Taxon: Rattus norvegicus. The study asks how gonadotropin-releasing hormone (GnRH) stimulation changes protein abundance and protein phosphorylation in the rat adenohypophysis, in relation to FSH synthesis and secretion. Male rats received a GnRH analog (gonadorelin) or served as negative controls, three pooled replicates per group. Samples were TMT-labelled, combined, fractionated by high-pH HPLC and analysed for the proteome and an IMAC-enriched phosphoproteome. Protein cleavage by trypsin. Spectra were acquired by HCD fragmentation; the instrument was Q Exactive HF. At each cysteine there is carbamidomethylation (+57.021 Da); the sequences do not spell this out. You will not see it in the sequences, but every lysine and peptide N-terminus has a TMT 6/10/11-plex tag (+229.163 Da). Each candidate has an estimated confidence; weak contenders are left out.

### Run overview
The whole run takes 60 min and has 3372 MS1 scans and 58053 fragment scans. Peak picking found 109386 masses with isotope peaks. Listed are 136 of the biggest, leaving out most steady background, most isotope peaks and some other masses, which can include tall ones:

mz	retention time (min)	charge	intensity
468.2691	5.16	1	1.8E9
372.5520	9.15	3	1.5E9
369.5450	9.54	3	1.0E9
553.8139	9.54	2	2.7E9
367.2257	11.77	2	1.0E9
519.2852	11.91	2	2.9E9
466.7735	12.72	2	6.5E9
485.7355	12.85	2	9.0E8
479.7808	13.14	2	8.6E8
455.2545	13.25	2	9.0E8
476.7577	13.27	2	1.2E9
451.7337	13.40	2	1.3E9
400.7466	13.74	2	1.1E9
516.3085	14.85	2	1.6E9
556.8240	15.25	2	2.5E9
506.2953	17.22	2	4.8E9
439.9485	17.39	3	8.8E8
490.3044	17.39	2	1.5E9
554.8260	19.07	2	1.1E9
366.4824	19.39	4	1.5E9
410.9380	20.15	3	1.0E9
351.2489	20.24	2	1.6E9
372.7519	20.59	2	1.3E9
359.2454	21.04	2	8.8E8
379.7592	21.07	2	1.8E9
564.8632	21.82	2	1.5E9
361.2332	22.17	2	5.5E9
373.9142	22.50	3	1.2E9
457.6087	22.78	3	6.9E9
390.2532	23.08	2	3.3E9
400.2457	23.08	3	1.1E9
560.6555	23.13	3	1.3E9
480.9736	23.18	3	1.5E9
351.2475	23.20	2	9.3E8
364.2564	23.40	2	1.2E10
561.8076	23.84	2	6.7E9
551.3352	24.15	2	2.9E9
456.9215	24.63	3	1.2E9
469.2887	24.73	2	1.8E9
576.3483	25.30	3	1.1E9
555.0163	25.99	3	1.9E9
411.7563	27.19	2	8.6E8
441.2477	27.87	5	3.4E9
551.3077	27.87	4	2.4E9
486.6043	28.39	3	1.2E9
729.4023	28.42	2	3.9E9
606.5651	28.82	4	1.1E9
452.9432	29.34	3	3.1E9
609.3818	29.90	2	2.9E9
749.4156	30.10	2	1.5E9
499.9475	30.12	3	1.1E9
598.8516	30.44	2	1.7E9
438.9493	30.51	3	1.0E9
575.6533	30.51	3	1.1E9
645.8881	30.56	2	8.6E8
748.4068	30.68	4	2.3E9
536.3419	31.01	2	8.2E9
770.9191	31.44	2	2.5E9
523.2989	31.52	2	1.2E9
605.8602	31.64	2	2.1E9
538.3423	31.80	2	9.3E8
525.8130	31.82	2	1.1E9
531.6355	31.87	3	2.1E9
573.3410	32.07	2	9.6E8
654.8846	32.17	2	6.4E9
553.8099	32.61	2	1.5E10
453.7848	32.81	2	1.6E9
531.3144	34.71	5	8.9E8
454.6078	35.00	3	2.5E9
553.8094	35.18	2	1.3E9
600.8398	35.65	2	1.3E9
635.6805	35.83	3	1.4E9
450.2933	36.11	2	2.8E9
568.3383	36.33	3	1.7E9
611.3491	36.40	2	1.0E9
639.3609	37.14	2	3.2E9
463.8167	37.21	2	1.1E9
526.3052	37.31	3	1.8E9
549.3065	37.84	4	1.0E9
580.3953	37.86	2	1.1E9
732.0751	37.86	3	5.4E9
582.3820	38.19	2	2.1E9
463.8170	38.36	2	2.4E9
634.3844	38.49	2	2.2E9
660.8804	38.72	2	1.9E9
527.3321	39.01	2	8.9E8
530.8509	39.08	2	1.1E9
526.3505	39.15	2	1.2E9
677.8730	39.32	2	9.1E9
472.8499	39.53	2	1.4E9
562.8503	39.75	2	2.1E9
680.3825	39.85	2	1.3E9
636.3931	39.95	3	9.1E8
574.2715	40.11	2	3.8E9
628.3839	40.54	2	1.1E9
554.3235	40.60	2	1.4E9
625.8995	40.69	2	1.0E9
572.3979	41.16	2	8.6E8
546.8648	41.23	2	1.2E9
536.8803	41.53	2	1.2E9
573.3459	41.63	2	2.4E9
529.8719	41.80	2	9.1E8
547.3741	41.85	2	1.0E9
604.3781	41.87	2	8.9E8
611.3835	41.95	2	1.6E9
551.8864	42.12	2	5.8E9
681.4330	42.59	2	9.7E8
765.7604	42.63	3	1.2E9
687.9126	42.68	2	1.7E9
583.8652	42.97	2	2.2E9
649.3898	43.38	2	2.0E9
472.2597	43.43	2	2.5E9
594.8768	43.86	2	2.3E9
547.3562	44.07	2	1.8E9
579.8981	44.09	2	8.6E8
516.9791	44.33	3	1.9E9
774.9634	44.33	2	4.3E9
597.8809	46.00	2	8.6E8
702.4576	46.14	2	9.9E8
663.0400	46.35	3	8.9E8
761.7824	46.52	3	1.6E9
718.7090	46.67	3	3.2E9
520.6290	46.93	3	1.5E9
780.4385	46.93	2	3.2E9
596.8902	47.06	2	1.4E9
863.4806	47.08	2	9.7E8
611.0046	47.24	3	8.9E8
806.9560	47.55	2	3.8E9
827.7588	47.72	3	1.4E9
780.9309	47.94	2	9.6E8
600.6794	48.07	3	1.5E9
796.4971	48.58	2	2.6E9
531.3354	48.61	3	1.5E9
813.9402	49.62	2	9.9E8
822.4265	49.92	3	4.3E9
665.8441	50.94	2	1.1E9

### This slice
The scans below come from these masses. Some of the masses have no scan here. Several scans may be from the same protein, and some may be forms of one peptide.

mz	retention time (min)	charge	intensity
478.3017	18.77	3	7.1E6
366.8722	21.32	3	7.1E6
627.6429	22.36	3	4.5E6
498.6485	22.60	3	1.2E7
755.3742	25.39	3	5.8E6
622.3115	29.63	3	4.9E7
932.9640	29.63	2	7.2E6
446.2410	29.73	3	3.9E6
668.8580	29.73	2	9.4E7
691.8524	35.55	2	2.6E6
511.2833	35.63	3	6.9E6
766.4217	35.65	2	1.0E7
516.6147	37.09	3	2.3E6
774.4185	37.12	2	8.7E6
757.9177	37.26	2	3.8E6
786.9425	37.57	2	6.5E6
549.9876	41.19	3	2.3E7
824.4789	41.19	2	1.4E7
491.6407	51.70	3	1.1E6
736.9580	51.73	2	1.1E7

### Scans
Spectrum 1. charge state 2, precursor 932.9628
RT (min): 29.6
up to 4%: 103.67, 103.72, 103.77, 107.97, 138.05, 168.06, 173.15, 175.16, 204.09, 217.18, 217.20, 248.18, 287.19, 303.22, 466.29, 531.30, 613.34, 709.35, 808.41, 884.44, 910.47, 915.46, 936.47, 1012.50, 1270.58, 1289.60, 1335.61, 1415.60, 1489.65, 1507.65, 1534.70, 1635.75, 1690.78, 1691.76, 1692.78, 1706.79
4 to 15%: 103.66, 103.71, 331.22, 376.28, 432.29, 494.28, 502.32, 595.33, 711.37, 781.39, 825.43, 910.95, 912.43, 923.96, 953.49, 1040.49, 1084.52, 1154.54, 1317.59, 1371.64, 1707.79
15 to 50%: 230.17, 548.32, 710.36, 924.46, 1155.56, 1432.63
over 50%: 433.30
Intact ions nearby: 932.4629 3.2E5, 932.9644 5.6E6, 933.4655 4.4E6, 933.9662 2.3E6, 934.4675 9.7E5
Proposed peptides: {"TYTDAMQNYN(deam)GK": "99%"}
Fragment ions: 230.17 tag ion, 303.22 a1, 331.22 b1, 376.28 y1, 433.30 y2, 466.29 a2, 494.28 b2, 531.30 y3-17, 548.32 y3, 595.33 b3, 710.36 b4, 781.39 b5, 808.41 y5-17, 825.43 y5, 884.44 a6, 912.43 b6, 923.96 precursor-18^2, 924.46 precursor-17^2, 936.47 y6-17, 953.49 y6, 1012.50 a7, 1040.49 b7, 1084.52 y7, 1154.54 b8, 1155.56 y8, 1289.60 a9, 1317.59 b9, 1371.64 y10, 1415.60 b10-17, 1432.63 b10, 1489.65 b11, 1534.70 y11

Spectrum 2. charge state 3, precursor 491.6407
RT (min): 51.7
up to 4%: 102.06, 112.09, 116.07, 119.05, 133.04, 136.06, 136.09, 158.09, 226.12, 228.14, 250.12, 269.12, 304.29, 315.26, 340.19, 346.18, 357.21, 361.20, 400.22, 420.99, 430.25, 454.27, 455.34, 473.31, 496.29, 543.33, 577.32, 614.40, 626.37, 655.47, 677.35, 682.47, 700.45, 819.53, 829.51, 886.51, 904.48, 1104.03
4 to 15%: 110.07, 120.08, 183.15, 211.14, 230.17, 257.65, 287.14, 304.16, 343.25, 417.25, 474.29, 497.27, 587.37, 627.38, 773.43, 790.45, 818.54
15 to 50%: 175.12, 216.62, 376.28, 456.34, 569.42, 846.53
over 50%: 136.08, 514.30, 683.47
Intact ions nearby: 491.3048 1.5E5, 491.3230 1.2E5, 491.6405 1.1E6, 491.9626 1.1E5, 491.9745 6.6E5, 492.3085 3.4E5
Proposed peptides: {"ILLNYLPLER": "99%"}
Fragment ions: 102.06 immonium E, 112.09 immonium R-17, 136.08 immonium Y, 158.09 y1-17, 175.12 y1, 183.15 internal LP-28, 211.14 internal LP, 228.14 internal LN, 230.17 tag ion, 257.65 y4^2, 287.14 y2-17, 304.16 y2, 315.26 a1, 340.19 internal PLE, 343.25 b1, 400.22 y3-17, 417.25 y3, 456.34 b2, 496.29 y4-18, 497.27 y4-17, 514.30 y4, 569.42 b3, 627.38 y5, 655.47 a4, 683.47 b4, 773.43 y6-17, 790.45 y6, 818.54 a5, 829.51 b5-17, 846.53 b5, 904.48 y7

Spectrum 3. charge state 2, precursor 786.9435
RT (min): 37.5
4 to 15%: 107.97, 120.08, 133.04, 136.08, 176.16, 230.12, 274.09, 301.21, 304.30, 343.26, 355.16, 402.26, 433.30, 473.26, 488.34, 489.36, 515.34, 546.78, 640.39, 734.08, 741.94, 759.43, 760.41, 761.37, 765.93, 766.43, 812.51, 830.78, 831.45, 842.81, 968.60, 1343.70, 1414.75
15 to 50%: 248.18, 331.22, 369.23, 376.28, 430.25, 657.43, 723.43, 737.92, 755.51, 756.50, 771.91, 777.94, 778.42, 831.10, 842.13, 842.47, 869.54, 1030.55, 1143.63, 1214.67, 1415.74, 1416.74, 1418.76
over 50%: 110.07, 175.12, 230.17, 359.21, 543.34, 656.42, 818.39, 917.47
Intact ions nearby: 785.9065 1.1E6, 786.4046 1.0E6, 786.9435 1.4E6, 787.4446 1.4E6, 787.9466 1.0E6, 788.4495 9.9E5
Proposed peptides: {"EALIVGGVGCNVR": "99%"}
Fragment ions: 133.04 immonium C(cam), 175.12 y1, 230.17 tag ion, 331.22 a1, 359.21 b1, 402.26 a2, 430.25 b2, 515.34 a3, 543.34 b3, 656.42 b4, 761.37 y7, 777.94 precursor-18^2, 778.42 precursor-17^2, 812.51 b6, 818.39 y8, 869.54 b7, 917.47 y9, 968.60 b8, 1030.55 y10, 1143.63 y11, 1214.67 y12

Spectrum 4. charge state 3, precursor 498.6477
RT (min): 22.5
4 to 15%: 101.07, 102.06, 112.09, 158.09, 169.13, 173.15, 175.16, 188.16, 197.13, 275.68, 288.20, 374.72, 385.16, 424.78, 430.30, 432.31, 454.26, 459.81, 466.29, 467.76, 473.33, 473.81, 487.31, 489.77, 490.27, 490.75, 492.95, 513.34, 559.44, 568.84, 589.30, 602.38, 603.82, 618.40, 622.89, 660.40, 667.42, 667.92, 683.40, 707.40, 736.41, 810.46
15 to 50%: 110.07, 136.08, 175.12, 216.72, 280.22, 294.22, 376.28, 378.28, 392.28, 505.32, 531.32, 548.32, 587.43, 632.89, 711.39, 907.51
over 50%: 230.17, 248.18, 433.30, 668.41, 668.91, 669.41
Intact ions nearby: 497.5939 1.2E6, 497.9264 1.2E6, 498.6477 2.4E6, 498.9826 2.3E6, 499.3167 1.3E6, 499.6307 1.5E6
Proposed peptides: {"KPVYDGK": "99%"}
Fragment ions: 136.08 immonium Y, 230.17 tag ion, 294.22 b1^2, 376.28 y1, 392.28 b3^2, 433.30 y2, 454.26 y6^2, 473.81 b4^2, 531.32 b5^2, 548.32 y3, 559.44 a1, 587.43 b1, 711.39 y4, 810.46 y5, 907.51 y6

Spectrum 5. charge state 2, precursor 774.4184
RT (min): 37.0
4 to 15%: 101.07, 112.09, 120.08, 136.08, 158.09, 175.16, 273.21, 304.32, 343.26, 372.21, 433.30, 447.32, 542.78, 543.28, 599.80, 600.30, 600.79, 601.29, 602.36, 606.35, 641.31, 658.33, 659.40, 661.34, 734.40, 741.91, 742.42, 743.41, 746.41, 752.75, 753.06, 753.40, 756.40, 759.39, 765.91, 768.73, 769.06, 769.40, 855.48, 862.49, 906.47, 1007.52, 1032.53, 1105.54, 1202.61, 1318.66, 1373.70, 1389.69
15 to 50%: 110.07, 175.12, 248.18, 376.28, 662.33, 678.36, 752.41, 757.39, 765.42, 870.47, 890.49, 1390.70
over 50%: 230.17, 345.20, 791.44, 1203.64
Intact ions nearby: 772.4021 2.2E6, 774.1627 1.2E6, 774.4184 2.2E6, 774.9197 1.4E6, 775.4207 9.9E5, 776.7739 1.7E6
Proposed peptides: {"DPVTDIPYATAR": "99%"}
Fragment ions: 112.09 immonium R-17, 136.08 immonium Y, 158.09 y1-17, 175.12 y1, 230.17 tag ion, 345.20 b1, 678.36 y6, 757.39 b5, 765.42 precursor-18^2, 765.91 precursor-17^2, 791.44 y7, 870.47 b6, 906.47 y8, 1007.52 y9, 1203.64 y11

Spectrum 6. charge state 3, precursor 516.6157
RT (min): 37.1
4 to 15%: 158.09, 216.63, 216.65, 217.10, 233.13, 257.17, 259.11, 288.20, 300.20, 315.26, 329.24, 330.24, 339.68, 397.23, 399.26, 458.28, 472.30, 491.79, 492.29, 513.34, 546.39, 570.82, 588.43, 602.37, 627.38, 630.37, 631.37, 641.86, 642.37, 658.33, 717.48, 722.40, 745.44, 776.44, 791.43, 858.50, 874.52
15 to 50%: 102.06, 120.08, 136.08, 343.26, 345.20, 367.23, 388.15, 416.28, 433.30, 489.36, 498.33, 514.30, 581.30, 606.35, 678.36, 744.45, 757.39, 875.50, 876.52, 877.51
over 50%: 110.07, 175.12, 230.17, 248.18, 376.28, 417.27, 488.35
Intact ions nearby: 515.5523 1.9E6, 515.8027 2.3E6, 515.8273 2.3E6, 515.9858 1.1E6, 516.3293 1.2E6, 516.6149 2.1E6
The same neutral mass as scan 5, at another charge and at about the same time. The peaks in common include scan 5's b1, b5, y1 and y6.
Proposed peptides: {"DPVTDIPYATAR": "99%"}
Fragment ions: 136.08 immonium Y, 158.09 y1-17, 175.12 y1, 230.17 tag ion, 339.68 y6^2, 345.20 b1, 581.30 y5, 642.37 b4, 678.36 y6, 757.39 b5

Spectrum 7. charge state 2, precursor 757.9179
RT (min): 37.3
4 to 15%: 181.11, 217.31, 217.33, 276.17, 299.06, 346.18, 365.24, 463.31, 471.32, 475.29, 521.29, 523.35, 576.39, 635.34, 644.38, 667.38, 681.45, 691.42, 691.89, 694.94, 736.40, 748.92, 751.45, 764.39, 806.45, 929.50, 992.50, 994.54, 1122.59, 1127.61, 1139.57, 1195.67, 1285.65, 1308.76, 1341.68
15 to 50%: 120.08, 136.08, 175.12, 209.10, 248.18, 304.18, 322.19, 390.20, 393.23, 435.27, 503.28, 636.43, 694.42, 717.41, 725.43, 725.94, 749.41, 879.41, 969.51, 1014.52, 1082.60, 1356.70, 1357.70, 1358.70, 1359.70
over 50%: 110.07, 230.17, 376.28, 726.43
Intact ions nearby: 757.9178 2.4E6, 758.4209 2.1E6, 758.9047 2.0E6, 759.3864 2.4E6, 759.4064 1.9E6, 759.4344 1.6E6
Proposed peptides: {"YQNEDLFK": "99%"}
Fragment ions: 120.08 immonium F, 136.08 immonium Y, 230.17 tag ion, 365.24 a1, 376.28 y1, 393.23 b1, 503.28 b2-18, 521.29 b2, 523.35 y2, 635.34 b3, 636.43 y3, 748.92 precursor-18^2, 749.41 precursor-17^2, 751.45 y4, 764.39 b4, 879.41 b5, 992.50 b6, 994.54 y6, 1122.59 y7, 1139.57 b7
Apparently also in the isolation window: CLPVTELENGR/2 at m/z 758.91, with 175.12 y1, 346.18 y3, 929.50 b6, 1014.52 y9, 1127.61 y10

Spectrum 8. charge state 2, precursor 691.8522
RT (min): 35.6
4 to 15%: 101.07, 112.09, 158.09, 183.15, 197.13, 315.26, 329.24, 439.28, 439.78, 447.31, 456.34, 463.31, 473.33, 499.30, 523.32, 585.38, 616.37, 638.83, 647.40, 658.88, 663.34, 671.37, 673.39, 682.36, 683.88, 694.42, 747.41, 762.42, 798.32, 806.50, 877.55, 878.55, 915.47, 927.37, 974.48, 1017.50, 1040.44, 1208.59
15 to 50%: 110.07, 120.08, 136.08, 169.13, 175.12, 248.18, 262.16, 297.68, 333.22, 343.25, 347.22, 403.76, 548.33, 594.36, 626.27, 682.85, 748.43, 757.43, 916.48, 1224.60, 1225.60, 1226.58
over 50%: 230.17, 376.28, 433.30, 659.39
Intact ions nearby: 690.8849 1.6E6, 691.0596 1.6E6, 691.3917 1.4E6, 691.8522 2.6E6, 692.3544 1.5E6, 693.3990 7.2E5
Proposed peptides: {"LLEGDGCFSR": "99%"}
Fragment ions: 112.09 immonium R-17, 120.08 immonium F, 158.09 y1-17, 175.12 y1, 230.17 tag ion, 315.26 a1, 343.25 b1, 456.34 b2, 585.38 b3, 626.27 y5, 682.85 precursor-18^2, 757.43 b5, 798.32 y7, 927.37 y8, 974.48 b7, 1208.59 b9

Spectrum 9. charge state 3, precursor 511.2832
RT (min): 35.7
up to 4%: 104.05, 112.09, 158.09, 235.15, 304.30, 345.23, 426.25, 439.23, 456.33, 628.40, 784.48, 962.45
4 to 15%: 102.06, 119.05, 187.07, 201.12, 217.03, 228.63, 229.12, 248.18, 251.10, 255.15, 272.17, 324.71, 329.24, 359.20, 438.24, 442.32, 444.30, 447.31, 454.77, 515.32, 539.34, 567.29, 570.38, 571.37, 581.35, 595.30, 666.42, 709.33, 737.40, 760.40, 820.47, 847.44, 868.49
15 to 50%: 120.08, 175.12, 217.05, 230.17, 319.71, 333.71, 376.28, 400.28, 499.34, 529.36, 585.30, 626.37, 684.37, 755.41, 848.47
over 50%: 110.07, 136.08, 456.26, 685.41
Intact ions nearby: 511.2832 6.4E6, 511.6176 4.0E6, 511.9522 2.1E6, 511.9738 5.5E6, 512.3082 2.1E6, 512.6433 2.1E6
Proposed peptides: {"VAVADYVEPSPR": "99%"}
Fragment ions: 102.06 immonium E, 112.09 immonium R-17, 136.08 immonium Y, 158.09 y1-17, 175.12 y1, 187.07 internal AD, 201.12 internal VE-28, 228.63 y4^2, 229.12 internal VE, 230.17 tag ion, 255.15 y2-17, 272.17 y2, 329.24 b1, 359.20 y3, 400.28 b2, 438.24 y4-18, 439.23 y4-17, 456.26 y4, 499.34 b3, 567.29 y5-18, 570.38 b4, 585.30 y5, 684.37 y6, 685.41 b5, 820.47 a6, 848.47 b6
Apparently also in the isolation window: SYDNIMHVGLR/3 at m/z 511.94, with 345.23 y3, 444.30 y4, 581.35 y5, 595.30 b3, 709.33 b4

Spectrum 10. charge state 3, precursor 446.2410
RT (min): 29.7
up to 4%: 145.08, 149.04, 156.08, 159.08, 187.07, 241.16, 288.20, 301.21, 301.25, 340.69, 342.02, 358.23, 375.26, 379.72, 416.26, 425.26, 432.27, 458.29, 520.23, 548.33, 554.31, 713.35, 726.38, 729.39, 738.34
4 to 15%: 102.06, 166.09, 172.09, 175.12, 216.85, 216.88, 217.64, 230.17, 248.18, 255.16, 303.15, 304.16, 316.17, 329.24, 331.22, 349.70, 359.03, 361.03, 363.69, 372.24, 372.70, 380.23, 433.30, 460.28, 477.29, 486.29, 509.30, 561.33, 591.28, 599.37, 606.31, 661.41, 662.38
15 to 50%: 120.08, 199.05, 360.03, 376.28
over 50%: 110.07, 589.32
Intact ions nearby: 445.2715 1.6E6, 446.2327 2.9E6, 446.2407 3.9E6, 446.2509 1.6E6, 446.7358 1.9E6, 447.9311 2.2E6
Proposed peptides: {"GAQLFATDER": "99%"}
Fragment ions: 102.06 immonium E, 120.08 immonium F, 175.12 y1, 230.17 tag ion, 304.16 y2, 358.23 b2, 458.29 a3, 486.29 b3, 520.23 y4, 591.28 y5, 599.37 b4, 738.34 y6

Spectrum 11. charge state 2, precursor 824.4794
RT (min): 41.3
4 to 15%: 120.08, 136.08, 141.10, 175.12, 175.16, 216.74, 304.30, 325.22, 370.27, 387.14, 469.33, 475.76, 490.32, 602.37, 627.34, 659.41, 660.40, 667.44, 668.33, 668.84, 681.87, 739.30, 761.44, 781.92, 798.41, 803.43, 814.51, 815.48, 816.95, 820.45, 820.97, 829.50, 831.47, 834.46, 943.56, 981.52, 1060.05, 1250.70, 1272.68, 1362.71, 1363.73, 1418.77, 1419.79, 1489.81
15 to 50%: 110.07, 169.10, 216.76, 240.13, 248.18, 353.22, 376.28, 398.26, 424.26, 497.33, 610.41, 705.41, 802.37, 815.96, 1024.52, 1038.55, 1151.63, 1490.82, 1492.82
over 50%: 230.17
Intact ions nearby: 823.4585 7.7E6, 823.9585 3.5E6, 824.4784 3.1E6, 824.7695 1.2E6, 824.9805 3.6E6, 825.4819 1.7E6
Proposed peptides: {"PAVLGFEGSANK": "99%"}
Fragment ions: 120.08 immonium F, 230.17 tag ion, 370.27 a2, 376.28 y1, 398.26 b2, 469.33 a3, 490.32 y2, 497.33 b3, 610.41 b4, 667.44 b5, 705.41 y5, 814.51 b6, 815.48 precursor-18^2, 815.96 precursor-17^2, 834.46 y6, 981.52 y7, 1038.55 y8, 1151.63 y9, 1250.70 y10, 1272.68 b11

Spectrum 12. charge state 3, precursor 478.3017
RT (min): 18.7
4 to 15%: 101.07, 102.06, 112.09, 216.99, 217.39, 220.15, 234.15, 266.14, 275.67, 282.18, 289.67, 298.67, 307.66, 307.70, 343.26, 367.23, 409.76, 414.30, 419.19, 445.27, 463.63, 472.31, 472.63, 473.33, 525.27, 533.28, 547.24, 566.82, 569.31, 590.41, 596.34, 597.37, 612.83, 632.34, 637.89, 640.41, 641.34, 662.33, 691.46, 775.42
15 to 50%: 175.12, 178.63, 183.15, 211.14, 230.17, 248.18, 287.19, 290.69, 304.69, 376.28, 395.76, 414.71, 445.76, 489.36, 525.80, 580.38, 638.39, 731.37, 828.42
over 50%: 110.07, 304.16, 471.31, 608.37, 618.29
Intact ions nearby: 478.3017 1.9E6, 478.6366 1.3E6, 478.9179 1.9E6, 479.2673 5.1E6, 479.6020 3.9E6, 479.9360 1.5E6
Proposed peptides: {"RVEQTTLK": "90%"}
Fragment ions: 101.07 immonium Q, 102.06 immonium E, 112.09 immonium R-17, 230.17 tag ion, 287.19 y3-17^2, 307.70 b3^2, 376.28 y1, 489.36 y2, 590.41 y3, 691.46 y4

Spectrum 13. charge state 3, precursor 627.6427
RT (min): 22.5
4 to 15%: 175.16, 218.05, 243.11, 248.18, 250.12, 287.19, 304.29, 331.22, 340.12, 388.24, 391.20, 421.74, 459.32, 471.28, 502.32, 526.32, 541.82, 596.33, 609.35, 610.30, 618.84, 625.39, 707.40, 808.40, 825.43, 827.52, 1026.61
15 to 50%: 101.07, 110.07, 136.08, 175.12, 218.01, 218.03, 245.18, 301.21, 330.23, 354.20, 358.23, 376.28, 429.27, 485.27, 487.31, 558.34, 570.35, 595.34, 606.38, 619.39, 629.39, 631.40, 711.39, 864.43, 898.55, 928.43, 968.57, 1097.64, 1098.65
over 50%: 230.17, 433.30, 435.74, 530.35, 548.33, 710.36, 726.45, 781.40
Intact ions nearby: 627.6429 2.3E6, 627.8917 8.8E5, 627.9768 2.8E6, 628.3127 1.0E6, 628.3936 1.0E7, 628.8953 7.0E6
Compared with scan 1, the neutral mass is about 16.00 Da heavier. Recurring here: that scan's b1, b4, b5, y1, y2, y3 and y5. Moved by the same mass: that scan's b6 to 928.43.
Proposed peptides: {"TYTDAM(ox)QNYN(deam)GK": "99%"}
Fragment ions: 101.07 immonium Q, 136.08 immonium Y, 230.17 tag ion, 331.22 b1, 376.28 y1, 433.30 y2, 548.33 y3, 710.36 b4, 711.39 y4, 781.40 b5, 808.40 y5-17, 825.43 y5, 864.43 b6-64, 928.43 b6

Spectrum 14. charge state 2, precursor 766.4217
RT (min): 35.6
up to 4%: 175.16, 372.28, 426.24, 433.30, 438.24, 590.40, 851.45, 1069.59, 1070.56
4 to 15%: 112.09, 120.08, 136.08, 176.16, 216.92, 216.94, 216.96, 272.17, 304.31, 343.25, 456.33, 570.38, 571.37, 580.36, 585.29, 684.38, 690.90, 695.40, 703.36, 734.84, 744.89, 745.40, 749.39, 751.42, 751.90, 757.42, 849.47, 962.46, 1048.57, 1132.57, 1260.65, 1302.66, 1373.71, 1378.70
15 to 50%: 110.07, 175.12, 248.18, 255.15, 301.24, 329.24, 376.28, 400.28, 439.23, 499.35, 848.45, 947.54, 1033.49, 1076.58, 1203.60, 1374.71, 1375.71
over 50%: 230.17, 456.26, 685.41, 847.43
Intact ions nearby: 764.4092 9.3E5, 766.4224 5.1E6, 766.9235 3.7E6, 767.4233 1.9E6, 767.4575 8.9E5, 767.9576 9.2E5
Same neutral mass as scan 9, in a different charge state and at about the same time. Recurring here: scan 9's b1, b2, b3, b4, b5, y1, y2 and y4.
Proposed peptides: {"VAVADYVEPSPR": "99%"}
Fragment ions: 112.09 immonium R-17, 136.08 immonium Y, 175.12 y1, 230.17 tag ion, 255.15 y2-17, 272.17 y2, 301.24 a1, 329.24 b1, 372.28 a2, 400.28 b2, 438.24 y4-18, 439.23 y4-17, 456.26 y4, 499.35 b3, 570.38 b4, 685.41 b5, 757.42 precursor-18^2, 847.43 y7, 947.54 b7, 962.46 y8, 1033.49 y9, 1076.58 b8, 1132.57 y10, 1203.60 y11

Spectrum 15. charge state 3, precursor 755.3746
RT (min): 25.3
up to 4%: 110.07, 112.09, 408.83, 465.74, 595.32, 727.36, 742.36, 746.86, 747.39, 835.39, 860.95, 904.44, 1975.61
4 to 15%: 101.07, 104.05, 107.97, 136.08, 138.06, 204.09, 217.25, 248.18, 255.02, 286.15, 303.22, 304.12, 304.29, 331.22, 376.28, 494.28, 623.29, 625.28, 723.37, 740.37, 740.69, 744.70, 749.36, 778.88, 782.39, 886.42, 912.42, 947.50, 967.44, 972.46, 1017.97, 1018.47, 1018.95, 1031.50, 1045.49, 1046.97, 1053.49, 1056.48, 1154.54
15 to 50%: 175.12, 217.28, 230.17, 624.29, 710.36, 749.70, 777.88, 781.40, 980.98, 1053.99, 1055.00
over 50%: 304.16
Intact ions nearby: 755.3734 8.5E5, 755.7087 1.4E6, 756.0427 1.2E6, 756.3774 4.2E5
Compared with scan 1, this peptide measures about 399.19 Da heavier. The peaks in common include scan 1's b1, b2, b3, b4, b5, b6 and b8. Shifted by that mass: that scan's y3 to 947.50 (y6 here).
Proposed peptides: {"TYTDAMQNYNGKDER": "99%"}
Fragment ions: 101.07 immonium Q, 104.05 immonium M, 112.09 immonium R-17, 136.08 immonium Y, 175.12 y1, 230.17 tag ion, 286.15 y2-18, 303.22 a1, 304.16 y2, 331.22 b1, 465.74 y6-17^2, 494.28 b2, 595.32 b3, 710.36 b4, 742.36 y10^2, 749.36 precursor-18^3, 749.70 precursor-17^3, 777.88 y11^2, 781.40 b5, 835.39 y12^2, 912.42 b6, 947.50 y6, 967.44 y14^2, 972.46 b13-17^2, 980.98 b13^2, 1045.49 b14^2, 1154.54 b8

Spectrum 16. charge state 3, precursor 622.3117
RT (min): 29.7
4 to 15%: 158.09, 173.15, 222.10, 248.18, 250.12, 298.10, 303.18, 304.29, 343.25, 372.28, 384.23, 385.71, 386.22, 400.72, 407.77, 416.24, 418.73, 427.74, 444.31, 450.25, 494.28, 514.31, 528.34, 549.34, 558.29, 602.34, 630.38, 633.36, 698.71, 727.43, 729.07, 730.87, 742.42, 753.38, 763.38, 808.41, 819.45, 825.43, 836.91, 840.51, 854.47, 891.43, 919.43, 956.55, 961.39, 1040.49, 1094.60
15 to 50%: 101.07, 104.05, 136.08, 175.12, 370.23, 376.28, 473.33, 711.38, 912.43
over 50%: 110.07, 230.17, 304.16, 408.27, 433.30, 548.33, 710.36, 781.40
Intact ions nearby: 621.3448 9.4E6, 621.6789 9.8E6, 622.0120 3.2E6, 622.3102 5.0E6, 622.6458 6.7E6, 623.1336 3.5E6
Same neutral mass as scan 1, at another charge and at about the same time. The peaks in common include that scan's b4, b5, b6, b7, y1, y2, y3 and y5.
Proposed peptides: {"TYTDAMQNYN(deam)GK": "99%"}
Fragment ions: 101.07 immonium Q, 104.05 immonium M, 136.08 immonium Y, 230.17 tag ion, 376.28 y1, 433.30 y2, 494.28 b2, 548.33 y3, 710.36 b4, 763.38 b5-18, 781.40 b5, 808.41 y5-17, 825.43 y5, 912.43 b6, 1040.49 b7

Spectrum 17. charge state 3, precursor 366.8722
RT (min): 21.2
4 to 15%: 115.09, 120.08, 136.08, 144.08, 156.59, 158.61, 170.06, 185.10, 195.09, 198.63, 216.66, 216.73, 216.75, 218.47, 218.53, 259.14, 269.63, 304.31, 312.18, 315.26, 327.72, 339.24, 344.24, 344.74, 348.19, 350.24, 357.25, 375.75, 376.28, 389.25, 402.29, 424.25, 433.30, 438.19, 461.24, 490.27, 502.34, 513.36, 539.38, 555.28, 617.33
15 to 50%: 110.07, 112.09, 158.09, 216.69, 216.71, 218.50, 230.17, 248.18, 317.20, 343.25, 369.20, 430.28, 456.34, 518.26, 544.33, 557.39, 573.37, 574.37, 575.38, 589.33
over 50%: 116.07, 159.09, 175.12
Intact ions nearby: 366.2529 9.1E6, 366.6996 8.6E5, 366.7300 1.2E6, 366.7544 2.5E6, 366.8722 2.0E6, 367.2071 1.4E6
Proposed peptides: {"SLNWGHR": "99%"}
Fragment ions: 110.07 immonium H, 112.09 immonium R-17, 156.59 y2^2, 158.09 y1-17, 159.09 immonium W, 175.12 y1, 185.10 y3^2, 230.17 tag ion, 269.63 y4-17^2, 312.18 y2, 317.20 b1, 369.20 y3, 402.29 a2, 430.28 b2, 544.33 b3, 555.28 y4

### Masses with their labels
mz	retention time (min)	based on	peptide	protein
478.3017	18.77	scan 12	RVEQTTLK	Tbc1d13
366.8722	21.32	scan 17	SLNWGHR	Txnrd2
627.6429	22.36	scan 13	TYTDAM(ox)QNYN(deam)GK	Tspan7
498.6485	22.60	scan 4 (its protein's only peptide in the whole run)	KPVYDGK	Ago1 (rests on one peptide)
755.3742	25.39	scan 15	TYTDAMQNYNGKDER	Tspan7
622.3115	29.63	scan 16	TYTDAMQNYN(deam)GK	Tspan7
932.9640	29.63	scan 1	TYTDAMQNYN(deam)GK	Tspan7
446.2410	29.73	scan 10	GAQLFATDER	Osgep
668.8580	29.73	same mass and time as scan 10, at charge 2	GAQLFATDER	Osgep
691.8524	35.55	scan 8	LLEGDGCFSR	Fastkd2
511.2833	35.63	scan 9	VAVADYVEPSPR	Txnrd2
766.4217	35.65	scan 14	VAVADYVEPSPR	Txnrd2
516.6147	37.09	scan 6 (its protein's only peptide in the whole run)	DPVTDIPYATAR	Vps72 (rests on one peptide)
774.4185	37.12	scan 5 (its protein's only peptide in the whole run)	DPVTDIPYATAR	Vps72 (rests on one peptide)
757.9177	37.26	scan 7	YQNEDLFK	Fastkd2
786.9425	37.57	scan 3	EALIVGGVGCNVR	Osgep
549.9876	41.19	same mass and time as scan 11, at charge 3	PAVLGFEGSANK	Osgep
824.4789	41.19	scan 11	PAVLGFEGSANK	Osgep
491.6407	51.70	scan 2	ILLNYLPLER	Tbc1d13
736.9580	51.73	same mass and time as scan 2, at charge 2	ILLNYLPLER	Tbc1d13

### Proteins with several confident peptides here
- Scans 1, 13, 15 and 16: 2 peptides of Tetraspanin (Tspan7, A0A9K3Y7X8). These scans cover residues 123-137 of its 249 residues.
- Scans 2 and 12: 2 peptides of TBC1 domain family, member 13 (Tbc1d13, A0ABK0LAM5). These scans cover residues 108-117 and 222-229 of its 461 residues.
- Scans 3, 10 and 11: 3 peptides of tRNA N6-adenosine threonylcarbamoyltransferase (Osgep, Q9WVS2). These scans cover residues 2-13, 256-268 and 281-290 of its 335 residues.
- Scans 7 and 8: 2 peptides of FAST kinase domain-containing protein 2, mitochondrial (Fastkd2, Q5M7V7). These scans cover residues 370-377 and 558-567 of its 679 residues.
- Scans 9, 14 and 17: 2 peptides of Thioredoxin reductase 2, mitochondrial (Txnrd2, Q9Z0J5). These scans cover residues 67-78 and 140-146 of its 526 residues.